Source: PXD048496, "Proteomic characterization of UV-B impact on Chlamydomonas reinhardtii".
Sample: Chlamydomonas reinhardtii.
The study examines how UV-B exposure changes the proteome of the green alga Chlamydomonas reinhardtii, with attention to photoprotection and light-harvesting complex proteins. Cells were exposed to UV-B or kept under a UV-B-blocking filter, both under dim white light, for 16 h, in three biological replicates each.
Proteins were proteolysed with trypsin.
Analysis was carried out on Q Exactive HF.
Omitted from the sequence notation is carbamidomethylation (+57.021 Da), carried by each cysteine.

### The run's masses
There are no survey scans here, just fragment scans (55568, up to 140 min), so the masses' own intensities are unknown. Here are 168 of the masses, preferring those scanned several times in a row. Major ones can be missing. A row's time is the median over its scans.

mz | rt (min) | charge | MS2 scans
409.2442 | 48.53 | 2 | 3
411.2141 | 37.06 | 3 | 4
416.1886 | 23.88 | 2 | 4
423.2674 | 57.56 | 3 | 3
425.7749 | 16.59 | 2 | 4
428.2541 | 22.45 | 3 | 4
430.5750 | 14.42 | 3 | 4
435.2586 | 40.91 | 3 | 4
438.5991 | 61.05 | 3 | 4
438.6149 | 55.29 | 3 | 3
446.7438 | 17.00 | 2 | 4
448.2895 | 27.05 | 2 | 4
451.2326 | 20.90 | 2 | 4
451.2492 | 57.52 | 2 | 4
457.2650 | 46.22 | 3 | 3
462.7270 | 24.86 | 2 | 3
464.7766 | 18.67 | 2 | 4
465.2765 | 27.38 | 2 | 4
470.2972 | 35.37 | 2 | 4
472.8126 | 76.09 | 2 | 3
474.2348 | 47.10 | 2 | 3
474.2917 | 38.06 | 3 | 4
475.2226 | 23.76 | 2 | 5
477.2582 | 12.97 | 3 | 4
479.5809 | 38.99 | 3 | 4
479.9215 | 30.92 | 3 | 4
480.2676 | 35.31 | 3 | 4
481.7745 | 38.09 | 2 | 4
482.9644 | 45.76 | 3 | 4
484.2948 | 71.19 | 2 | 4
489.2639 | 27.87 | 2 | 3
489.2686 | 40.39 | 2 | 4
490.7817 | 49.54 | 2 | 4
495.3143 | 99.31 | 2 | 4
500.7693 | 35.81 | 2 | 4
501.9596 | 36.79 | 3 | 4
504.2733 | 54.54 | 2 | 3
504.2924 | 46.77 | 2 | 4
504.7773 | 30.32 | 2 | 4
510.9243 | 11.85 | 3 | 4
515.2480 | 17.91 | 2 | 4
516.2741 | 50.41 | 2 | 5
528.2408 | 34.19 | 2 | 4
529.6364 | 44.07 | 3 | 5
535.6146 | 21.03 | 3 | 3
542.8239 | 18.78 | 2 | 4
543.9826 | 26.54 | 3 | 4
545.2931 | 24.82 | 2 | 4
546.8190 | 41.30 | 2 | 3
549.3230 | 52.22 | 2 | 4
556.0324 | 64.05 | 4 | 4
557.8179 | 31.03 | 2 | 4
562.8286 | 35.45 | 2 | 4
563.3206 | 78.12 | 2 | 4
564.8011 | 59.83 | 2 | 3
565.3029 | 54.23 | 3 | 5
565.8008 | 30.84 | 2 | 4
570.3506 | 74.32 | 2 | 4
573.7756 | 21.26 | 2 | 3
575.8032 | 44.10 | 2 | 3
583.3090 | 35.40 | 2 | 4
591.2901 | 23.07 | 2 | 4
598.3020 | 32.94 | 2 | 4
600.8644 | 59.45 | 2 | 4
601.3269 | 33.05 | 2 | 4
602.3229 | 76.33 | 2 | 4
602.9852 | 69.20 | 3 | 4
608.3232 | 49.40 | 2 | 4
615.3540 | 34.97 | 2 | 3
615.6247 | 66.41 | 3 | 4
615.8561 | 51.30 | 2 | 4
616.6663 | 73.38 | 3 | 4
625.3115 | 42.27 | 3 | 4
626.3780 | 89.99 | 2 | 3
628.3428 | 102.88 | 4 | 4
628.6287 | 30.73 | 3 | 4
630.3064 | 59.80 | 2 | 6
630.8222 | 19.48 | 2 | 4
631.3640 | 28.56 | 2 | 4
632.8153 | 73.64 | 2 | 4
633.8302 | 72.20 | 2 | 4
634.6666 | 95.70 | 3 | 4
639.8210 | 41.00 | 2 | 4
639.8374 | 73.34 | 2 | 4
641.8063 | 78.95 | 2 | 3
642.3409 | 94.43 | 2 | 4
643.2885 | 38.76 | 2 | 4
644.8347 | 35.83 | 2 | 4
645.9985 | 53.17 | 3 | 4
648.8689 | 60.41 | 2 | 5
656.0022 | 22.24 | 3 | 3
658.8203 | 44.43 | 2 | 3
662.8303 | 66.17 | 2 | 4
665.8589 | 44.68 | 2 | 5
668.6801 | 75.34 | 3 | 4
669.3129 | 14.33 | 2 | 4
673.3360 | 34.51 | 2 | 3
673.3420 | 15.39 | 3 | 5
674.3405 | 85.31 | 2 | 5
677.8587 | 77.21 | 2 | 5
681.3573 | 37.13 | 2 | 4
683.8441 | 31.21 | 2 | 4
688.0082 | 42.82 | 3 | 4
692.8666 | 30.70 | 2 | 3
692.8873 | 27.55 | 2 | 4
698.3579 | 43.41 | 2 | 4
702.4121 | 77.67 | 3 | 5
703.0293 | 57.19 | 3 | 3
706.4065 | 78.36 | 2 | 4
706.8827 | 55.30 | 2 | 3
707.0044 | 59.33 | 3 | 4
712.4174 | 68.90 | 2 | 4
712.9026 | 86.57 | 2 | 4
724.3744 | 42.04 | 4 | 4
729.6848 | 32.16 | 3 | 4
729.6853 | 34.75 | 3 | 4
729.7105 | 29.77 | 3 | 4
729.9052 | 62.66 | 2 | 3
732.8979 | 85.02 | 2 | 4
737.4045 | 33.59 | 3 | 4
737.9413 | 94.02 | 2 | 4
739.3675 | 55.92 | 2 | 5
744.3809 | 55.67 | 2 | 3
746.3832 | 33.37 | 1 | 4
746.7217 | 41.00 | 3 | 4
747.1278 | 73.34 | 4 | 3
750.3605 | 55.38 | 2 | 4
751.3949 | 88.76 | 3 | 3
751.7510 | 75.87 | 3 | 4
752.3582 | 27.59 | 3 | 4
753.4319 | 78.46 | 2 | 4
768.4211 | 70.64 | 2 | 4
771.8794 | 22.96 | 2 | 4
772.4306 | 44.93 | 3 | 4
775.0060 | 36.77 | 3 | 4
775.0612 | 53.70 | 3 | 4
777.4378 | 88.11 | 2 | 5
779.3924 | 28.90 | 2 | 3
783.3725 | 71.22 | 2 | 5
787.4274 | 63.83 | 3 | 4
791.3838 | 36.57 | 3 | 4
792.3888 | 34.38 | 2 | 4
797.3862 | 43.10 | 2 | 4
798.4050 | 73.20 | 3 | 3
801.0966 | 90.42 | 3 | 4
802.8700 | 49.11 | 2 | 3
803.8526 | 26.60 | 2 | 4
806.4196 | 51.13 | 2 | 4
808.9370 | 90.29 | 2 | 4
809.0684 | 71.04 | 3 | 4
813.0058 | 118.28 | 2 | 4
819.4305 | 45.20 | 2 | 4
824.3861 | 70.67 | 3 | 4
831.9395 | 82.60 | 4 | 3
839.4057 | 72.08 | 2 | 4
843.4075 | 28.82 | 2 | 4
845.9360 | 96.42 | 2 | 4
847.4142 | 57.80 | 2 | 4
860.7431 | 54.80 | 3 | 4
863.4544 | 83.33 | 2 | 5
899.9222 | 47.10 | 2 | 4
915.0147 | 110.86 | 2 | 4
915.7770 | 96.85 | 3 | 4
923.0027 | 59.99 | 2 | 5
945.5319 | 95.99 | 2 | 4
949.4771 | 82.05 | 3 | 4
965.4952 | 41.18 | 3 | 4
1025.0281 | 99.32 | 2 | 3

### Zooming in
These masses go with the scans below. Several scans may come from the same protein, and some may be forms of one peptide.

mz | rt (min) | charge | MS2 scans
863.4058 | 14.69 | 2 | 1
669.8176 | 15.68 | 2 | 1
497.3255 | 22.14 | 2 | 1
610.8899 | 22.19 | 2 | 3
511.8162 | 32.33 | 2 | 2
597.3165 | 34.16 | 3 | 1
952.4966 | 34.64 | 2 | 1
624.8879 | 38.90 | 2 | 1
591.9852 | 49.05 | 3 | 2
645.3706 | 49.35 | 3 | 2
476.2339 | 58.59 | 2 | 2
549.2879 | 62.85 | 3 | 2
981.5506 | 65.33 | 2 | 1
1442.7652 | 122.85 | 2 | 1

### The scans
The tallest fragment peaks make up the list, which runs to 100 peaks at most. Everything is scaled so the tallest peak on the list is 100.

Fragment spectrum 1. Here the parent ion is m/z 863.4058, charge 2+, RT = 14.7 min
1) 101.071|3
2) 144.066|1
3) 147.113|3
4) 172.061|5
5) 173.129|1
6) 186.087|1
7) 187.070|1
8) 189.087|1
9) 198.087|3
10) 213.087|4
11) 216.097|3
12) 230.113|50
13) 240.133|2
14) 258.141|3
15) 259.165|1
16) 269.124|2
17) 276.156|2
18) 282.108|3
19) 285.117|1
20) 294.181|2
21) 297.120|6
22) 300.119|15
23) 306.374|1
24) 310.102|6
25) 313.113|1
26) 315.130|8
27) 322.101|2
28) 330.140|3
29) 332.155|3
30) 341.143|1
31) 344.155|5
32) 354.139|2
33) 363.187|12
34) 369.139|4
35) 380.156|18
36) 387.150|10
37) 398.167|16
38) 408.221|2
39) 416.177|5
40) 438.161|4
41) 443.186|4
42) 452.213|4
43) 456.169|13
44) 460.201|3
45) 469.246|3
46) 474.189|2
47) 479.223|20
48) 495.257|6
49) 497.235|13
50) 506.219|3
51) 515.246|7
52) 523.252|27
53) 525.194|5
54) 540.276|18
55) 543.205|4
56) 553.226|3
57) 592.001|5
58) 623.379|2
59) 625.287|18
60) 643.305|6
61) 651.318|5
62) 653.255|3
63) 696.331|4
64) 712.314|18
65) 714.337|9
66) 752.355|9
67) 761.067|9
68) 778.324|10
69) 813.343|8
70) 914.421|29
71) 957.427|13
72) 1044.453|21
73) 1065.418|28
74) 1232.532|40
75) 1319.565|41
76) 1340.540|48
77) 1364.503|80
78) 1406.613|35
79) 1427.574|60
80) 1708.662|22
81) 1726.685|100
Assignments: 230.113: y2 +PN | 344.155: y3 +N | 187.070: b2 +EG | 315.130: b3 +Q | 416.177: b4 +T | 515.246: b5 +V | 643.305: b6 +Q | 714.337: b7 +A | 957.427: b9 +DQ | 213.087: y2-NH3 | 752.355: y7-NH3 | 297.120: b3-H2O | 398.167: b4-H2O | 497.235: b5-H2O | 625.287: b6-H2O | 696.331: b7-H2O | 101.071: Q immonium
Candidate: EGQTVQADQPLTNNPN
Probability: 99%

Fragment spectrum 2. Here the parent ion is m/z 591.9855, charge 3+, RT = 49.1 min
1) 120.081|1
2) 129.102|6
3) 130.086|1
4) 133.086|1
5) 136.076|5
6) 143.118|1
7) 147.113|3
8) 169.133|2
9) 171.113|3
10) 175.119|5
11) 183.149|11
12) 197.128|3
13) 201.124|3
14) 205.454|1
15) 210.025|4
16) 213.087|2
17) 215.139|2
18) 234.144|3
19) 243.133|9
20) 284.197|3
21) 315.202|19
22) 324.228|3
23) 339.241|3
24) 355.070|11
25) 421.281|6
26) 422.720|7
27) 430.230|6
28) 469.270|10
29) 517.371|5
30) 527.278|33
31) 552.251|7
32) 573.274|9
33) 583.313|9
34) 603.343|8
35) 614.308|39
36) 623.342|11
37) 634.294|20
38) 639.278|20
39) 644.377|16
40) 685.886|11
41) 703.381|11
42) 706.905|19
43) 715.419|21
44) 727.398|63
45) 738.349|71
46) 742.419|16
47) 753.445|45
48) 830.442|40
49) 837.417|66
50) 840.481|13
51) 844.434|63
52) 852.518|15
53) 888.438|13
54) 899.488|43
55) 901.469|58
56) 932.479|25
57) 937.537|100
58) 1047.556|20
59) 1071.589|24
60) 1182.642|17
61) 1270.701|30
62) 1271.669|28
Assignments: 147.113: y1 +K | 315.202: y3 +PA | 430.230: y4 +D | 527.278: y5 +P | 614.308: y6 +S | 727.398: y7 +L | 840.481: y8 +I | 937.537: y9 +P | 469.270: y9++ | 639.278: b5 | 738.349: b6 +V | 837.417: b7 +V | 1047.556: b9 +PI | 129.102: y1-H2O | 130.086: y1-NH3 | 201.124: y2-NH3 | 169.133: internal-VP-CO | 197.128: internal-VP | 213.087: internal-PD | 324.228: internal-PIL | 623.342: internal-PILSPD | 136.076: Y immonium
Candidate: KYSEMVVPILSPDPAK
Probability: 99%

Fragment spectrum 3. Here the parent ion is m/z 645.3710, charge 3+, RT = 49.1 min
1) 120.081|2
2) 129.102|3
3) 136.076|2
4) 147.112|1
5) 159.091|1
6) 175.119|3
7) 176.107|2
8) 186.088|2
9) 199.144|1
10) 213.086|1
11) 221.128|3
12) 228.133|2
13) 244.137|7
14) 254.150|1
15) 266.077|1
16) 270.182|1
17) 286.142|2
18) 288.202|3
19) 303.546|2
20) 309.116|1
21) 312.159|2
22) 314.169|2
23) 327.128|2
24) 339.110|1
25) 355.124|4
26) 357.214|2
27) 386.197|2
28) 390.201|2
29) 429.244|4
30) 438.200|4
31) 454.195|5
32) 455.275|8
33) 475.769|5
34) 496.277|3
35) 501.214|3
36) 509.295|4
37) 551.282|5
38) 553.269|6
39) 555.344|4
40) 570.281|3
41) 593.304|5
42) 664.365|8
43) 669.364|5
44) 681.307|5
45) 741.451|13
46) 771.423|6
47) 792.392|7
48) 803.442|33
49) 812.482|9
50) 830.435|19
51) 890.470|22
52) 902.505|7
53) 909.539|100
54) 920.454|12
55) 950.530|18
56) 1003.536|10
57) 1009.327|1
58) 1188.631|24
Assignments: 147.112: y1 +K | 741.451: y7 | 812.482: y8 +A | 909.539: y9 +P | 455.275: y9++ | 186.088: b2 +AN | 570.281: b6 | 669.364: b7 +V | 129.102: y1-H2O | 355.124: b4-NH3 | 454.195: b5-NH3 | 553.269: b6-NH3 | 286.142: internal-GEV | 314.169: internal-VVD | 357.214: internal-DKI | 438.200: internal-PAGPD | 551.282: internal-PAGPDL
Candidate: ANGEVVVDKIPAGPDLIVK
Probability: 90%
Probably mixed in: FTPDCKGQISPLGDFVR, charge 3, m/z 646.32; its peaks: 175.119: y1 | 593.304: y5 | 803.442: y7 | 890.470: y8 | 1188.631: y11

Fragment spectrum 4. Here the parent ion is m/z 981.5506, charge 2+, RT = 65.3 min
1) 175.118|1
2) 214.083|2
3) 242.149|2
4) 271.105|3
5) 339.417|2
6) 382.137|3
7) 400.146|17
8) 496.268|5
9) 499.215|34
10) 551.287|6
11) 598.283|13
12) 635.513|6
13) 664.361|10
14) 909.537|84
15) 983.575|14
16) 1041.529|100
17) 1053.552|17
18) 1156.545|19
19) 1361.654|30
Assignments: 909.537: y9 | 214.083: b2 +(fo)-AN | 271.105: b3 +G | 400.146: b4 +E | 499.215: b5 +V | 598.283: b6 +V | 1053.552: b10 | 382.137: b4-H2O
Candidate: (fo)-ANGEVVVDKIPAGPDLIVK
Probability: 35%
Competing matches: something unlisted, 65%

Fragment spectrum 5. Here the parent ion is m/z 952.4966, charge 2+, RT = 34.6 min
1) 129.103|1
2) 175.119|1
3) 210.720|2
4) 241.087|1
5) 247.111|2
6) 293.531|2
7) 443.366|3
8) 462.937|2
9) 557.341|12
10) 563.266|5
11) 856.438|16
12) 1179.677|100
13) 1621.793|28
Assignments: 557.341: y5 | 856.438: y8 +SPD | 1179.677: y11 +PIL | 129.103: y1-H2O | 247.111: internal-M(ox)V
Candidate: YSEM(ox)VVPILSPDPAKNK
Probability: 60%
Competing matches: something unlisted, 40%

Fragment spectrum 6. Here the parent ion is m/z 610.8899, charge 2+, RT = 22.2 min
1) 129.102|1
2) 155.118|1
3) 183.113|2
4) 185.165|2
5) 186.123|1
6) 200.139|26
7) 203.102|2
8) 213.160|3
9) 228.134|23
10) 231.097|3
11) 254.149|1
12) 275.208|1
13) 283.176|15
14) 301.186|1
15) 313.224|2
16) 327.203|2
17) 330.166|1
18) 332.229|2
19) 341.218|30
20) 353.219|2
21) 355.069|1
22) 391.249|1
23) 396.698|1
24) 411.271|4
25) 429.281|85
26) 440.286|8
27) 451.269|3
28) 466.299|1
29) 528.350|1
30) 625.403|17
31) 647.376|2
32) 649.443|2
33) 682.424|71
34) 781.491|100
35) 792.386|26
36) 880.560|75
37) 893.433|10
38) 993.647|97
Assignments: 275.208: y2 +KK | 332.229: y3 +G | 429.281: y4 +P | 528.350: y5 +V | 625.403: y6 +P | 682.424: y7 +G | 781.491: y8 +V | 391.249: y8++ | 880.560: y9 +V | 993.647: y10 +L | 228.134: b2 +NI | 341.218: b3 +L | 440.286: b4 +V | 129.102: y1-H2O | 411.271: y4-H2O | 200.139: a2 | 313.224: a3 | 185.165: internal-LV-CO | 186.123: internal-GK | 213.160: internal-LV | 254.149: internal-VGP | 283.176: internal-PGK | 353.219: internal-VVGP
Candidate: NILVVGPVPGKK
Probability: 99%

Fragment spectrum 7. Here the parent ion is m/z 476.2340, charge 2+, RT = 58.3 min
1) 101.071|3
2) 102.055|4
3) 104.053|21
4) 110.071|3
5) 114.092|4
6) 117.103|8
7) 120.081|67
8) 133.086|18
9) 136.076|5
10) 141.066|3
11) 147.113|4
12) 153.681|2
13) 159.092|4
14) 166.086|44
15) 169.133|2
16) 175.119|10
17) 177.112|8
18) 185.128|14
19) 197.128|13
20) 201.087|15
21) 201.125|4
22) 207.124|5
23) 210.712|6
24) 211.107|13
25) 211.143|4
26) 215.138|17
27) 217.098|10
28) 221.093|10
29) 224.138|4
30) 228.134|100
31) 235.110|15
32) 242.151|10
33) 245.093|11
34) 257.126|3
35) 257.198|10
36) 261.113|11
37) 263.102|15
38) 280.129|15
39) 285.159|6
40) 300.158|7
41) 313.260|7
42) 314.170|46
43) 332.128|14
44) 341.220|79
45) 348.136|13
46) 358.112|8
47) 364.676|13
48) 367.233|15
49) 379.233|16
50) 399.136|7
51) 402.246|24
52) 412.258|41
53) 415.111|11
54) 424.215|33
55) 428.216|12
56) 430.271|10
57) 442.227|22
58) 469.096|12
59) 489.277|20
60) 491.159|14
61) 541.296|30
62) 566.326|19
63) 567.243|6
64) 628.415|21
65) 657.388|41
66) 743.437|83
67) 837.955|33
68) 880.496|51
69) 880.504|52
Assignments: 166.086: y1 +F | 280.129: y2 +N | 228.134: b2 +VQ | 341.220: b3 +L | 412.258: b4 +A | 541.296: b5 +E | 263.102: y2-NH3 | 211.107: b2-NH3 | 314.170: internal-LAE | 332.128: internal-AEM | 442.227: internal-QLAE | 101.071: Q immonium | 102.055: E immonium | 104.053: M immonium | 120.081: F immonium
Candidate: VQLAEMNF
Probability: 99%

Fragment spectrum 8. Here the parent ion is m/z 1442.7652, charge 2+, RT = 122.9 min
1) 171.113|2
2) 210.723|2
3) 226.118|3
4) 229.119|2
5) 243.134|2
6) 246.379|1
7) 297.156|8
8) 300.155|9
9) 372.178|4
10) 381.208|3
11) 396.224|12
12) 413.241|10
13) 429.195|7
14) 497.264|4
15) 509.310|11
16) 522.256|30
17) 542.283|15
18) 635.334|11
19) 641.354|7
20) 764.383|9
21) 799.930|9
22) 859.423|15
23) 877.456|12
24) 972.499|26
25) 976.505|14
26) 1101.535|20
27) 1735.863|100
Assignments: 522.256: y4 | 635.334: y5 +L | 764.383: y6 +E | 877.456: y7 +I | 1735.863: y15 | 171.113: b2 +AV | 300.155: b3 +E | 413.241: b4 +I | 542.283: b5 +E | 641.354: b6 +V | 226.118: internal-PQ | 229.119: internal-VE | 243.134: internal-EI | 297.156: internal-PQA | 372.178: internal-EIE | 396.224: internal-VPQA | 509.310: internal-PQAVL
Candidate: AVEIEVPQAVLPDTVFEAVIELPYDK
Probability: 90%

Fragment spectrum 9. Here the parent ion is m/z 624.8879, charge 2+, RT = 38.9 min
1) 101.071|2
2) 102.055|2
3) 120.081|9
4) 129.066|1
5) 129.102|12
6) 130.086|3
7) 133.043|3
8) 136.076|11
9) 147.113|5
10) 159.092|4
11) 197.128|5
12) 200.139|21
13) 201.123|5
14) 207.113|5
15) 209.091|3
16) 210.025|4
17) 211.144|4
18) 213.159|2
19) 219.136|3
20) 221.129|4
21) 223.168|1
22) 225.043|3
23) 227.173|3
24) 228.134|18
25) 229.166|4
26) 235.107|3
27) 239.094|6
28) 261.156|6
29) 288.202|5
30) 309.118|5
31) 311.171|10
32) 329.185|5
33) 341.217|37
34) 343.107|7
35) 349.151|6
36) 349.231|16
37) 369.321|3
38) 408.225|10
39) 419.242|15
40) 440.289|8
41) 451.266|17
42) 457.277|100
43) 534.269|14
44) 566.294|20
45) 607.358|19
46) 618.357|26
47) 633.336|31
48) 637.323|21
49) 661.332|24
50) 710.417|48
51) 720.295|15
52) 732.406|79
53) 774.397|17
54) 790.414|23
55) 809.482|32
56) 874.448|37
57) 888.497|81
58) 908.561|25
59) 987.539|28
Relative to scan 6, this peptide measures about 28.00 Da heavier. The peaks in common include that scan's b2, b3 and b4. Moved by the same mass: that scan's y4 to 457.277, y7 to 710.417, y8 to 809.482, y9 to 908.561.
Assignments: 147.113: y1 +K | 457.277: y4 +PGK(fo) | 710.417: y7 +GPV | 809.482: y8 +V | 908.561: y9 +V | 228.134: b2 +NI | 341.217: b3 +L | 440.289: b4 +V | 129.102: y1-H2O | 130.086: y1-NH3 | 200.139: a2 | 311.171: internal-PGK(fo)
Candidate: NILVVGPVPGK(fo)K
Probability: 90%

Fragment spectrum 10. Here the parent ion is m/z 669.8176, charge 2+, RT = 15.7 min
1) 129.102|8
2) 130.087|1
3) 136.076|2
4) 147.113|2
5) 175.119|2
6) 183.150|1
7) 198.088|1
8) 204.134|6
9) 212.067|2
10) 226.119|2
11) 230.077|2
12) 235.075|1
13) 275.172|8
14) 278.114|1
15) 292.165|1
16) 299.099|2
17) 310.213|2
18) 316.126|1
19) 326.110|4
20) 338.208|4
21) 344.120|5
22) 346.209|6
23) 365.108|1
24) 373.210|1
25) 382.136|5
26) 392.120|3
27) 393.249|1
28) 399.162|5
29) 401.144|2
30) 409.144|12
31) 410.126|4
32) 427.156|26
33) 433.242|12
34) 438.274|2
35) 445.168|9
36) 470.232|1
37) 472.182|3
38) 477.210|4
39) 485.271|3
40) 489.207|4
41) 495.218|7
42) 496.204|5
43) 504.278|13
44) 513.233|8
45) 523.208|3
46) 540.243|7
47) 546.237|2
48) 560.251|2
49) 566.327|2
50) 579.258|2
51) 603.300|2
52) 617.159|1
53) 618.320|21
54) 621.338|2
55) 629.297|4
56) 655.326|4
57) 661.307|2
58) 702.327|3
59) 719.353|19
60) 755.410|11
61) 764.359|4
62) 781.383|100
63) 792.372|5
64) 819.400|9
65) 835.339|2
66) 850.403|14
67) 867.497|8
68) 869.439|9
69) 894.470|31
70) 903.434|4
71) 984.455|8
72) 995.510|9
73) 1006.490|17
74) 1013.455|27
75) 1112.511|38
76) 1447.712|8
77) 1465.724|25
Assignments: 147.113: y1 +K | 204.134: y2 +G | 275.172: y3 +A | 346.209: y4 +A | 433.242: y5 +S | 504.278: y6 +A | 618.320: y7 +N | 781.383: y8 +Y | 894.470: y9 +I | 995.510: y10 +T | 230.077: b2 +(fo)-SN | 344.120: b3 +N | 445.168: b4 +T | 129.102: y1-H2O | 130.087: y1-NH3 | 764.359: y8-NH3 | 603.300: y12-H2O++ | 212.067: b2-H2O | 326.110: b3-H2O | 427.156: b4-H2O | 540.243: b5-H2O | 316.126: a3 | 661.307: prec-NH3++ | 278.114: internal-YN | 136.076: Y immonium
Candidate: (fo)-SNNTIYNASAAGK
Probability: 90%

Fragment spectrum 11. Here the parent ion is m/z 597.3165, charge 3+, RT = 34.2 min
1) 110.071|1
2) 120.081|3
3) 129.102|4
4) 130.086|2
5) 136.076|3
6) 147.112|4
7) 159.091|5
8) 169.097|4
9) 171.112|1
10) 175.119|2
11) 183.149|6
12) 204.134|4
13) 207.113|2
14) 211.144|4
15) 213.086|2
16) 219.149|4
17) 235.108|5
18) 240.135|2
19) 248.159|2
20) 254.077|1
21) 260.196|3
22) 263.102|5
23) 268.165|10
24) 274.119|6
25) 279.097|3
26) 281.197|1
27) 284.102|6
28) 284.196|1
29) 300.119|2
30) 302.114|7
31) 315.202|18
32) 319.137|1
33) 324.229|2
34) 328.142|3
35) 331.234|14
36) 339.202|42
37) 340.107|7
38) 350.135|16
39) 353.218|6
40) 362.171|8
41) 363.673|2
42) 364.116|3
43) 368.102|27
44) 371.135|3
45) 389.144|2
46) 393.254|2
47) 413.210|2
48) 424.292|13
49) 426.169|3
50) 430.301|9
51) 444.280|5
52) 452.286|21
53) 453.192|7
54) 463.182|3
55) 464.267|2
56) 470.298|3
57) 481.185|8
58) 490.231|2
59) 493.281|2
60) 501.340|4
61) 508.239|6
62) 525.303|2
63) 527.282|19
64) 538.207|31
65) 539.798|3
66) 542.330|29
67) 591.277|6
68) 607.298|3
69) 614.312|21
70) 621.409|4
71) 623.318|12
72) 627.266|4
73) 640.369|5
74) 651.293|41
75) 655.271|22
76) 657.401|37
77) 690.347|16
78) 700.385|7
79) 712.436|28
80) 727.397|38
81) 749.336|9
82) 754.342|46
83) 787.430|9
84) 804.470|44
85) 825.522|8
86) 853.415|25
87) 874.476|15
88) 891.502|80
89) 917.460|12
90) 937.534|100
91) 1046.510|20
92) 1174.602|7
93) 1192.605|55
Relative to scan 2, this peptide measures about 15.99 Da heavier. The peaks in common include that scan's y1, y3, y5, y6, y7 and y9. Shifted by that mass: scan 2's b5 to 655.271, b6 to 754.342, b7 to 853.415.
Assignments: 147.112: y1 +K | 315.202: y3 +PA | 527.282: y5 +PD | 614.312: y6 +S | 727.397: y7 +L | 937.534: y9 +PI | 508.239: b4 | 655.271: b5 +M(ox) | 328.142: b5++ | 754.342: b6 +V | 853.415: b7 +V | 129.102: y1-H2O | 130.086: y1-NH3 | 362.171: b3-NH3 | 490.231: b4-H2O | 591.277: b5-CH4SO | 319.137: b5-H2O++ | 690.347: b6-CH4SO | 300.119: internal-SPD | 324.229: internal-PIL | 364.116: internal-SEM(ox) | 463.182: internal-SEM(ox)V | 136.076: Y immonium
Candidate: KYSEM(ox)VVPILSPDPAK
Probability: 99%

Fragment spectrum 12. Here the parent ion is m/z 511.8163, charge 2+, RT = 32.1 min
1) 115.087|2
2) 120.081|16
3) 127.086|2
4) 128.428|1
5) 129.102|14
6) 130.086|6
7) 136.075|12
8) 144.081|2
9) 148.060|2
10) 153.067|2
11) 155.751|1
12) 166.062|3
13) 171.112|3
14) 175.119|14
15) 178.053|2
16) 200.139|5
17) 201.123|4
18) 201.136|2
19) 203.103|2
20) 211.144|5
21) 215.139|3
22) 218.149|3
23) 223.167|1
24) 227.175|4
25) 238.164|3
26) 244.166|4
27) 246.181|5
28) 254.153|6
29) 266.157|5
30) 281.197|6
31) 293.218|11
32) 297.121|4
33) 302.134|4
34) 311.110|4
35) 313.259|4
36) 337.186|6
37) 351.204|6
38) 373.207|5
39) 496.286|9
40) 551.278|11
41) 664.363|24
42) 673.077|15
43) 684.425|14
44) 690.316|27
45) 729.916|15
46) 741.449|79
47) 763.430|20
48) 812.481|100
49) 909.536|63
Compared with scan 3, this peptide measures about 911.47 Da lighter. The peaks in common include scan 3's y7, y8 and y9.
Assignments: 246.181: y2 +VK | 684.425: y6 | 741.449: y7 +G | 812.481: y8 +A | 909.536: y9 +P | 211.144: b2 +IP | 551.278: b6 | 664.363: b7 +L | 129.102: y1-H2O | 130.086: y1-NH3 | 227.175: internal-LI
Candidate: IPAGPDLIVK
Probability: 99%

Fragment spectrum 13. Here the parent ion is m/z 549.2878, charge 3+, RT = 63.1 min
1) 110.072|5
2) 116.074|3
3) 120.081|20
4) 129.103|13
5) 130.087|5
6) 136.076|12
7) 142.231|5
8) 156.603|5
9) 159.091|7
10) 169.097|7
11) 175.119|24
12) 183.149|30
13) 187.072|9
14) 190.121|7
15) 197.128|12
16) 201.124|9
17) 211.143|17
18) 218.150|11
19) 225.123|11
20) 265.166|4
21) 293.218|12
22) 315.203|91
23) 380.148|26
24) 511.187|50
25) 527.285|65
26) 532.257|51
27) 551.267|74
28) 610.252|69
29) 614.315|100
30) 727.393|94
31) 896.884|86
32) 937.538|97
Against scan 2, this peptide measures about 128.09 Da lighter. Shared peaks include scan 2's y3, y5, y6, y7 and y9. Moved by the same mass: that scan's b5 to 511.187 (b4 here), b6 to 610.252 (b5 here).
Assignments: 218.150: y2 +AK | 315.203: y3 +P | 527.285: y5 +PD | 614.315: y6 +S | 727.393: y7 +L | 937.538: y9 +PI | 380.148: b3 +YSE | 511.187: b4 +M | 610.252: b5 +V | 129.103: y1-H2O | 130.087: y1-NH3 | 201.124: y2-NH3 | 169.097: internal-PA | 183.149: internal-PI-CO | 197.128: internal-VP | 211.143: internal-PI | 136.076: Y immonium
Candidate: YSEMVVPILSPDPAK
Probability: 99%

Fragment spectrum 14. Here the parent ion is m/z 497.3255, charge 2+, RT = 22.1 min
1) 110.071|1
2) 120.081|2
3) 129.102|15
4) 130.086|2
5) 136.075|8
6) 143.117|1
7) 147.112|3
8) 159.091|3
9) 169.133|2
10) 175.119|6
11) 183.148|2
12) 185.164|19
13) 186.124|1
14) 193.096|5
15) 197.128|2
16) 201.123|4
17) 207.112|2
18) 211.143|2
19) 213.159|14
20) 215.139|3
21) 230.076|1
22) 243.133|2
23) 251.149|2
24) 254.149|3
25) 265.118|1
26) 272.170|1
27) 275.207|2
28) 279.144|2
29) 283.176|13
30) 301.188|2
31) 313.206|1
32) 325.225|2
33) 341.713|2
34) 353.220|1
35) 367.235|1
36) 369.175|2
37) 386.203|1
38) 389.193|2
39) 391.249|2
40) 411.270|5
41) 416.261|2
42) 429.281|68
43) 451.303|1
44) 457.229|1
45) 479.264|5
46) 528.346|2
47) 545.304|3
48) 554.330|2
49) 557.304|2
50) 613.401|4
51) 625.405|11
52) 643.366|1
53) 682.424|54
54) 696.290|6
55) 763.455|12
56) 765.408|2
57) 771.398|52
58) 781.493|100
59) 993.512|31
Compared with scan 6, the neutral mass is about 227.13 Da lighter. The peaks in common include scan 6's y2, y4, y5, y6, y7, y8 and y8++. Moved by the same mass: that scan's b4 to 213.159 (b2 here).
Assignments: 147.112: y1 +K | 275.207: y2 +K | 429.281: y4 +PG | 528.346: y5 +V | 625.405: y6 +P | 313.206: y6++ | 682.424: y7 +G | 341.713: y7++ | 781.493: y8 +V | 391.249: y8++ | 213.159: b2 +LV | 129.102: y1-H2O | 130.086: y1-NH3 | 411.270: y4-H2O | 185.164: a2 | 169.133: internal-PV-CO | 186.124: internal-GK | 197.128: internal-PV | 254.149: internal-VGP | 283.176: internal-PGK | 353.220: internal-VVGP
Candidate: LVVGPVPGKK
Probability: 99%

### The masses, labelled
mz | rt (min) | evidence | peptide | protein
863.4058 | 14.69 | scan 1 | EGQTVQADQPLTNNPN | petA
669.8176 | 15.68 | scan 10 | (fo)-SNNTIYNASAAGK | petA
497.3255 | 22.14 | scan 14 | LVVGPVPGKK | petA
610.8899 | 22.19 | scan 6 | NILVVGPVPGKK | petA
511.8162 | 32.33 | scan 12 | IPAGPDLIVK | petA
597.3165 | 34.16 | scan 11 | KYSEM(ox)VVPILSPDPAK | petA
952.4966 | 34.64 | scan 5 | YSEM(ox)VVPILSPDPAKNK (uncertain) | petA, if the peptide is right
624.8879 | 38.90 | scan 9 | NILVVGPVPGK(fo)K | petA
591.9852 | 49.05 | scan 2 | KYSEMVVPILSPDPAK | petA
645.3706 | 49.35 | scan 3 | ANGEVVVDKIPAGPDLIVK | petA
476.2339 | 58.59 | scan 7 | VQLAEMNF | petA
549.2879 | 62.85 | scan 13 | YSEMVVPILSPDPAK | petA
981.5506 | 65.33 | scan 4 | (fo)-ANGEVVVDKIPAGPDLIVK (only a guess) | petA, if the peptide is right
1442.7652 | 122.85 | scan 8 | AVEIEVPQAVLPDTVFEAVIELPYDK | petA

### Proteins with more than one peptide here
- Scans 1, 2, 3, 6, 7, 8, 9, 10, 11, 12, 13 and 14: 10 peptides of Cytochrome f (petA, P23577). These scans cover residues 61-86, 142-168, 197-209, 230-264 and 310-317 of its 317 residues. Scans 4 and 5 may belong here too.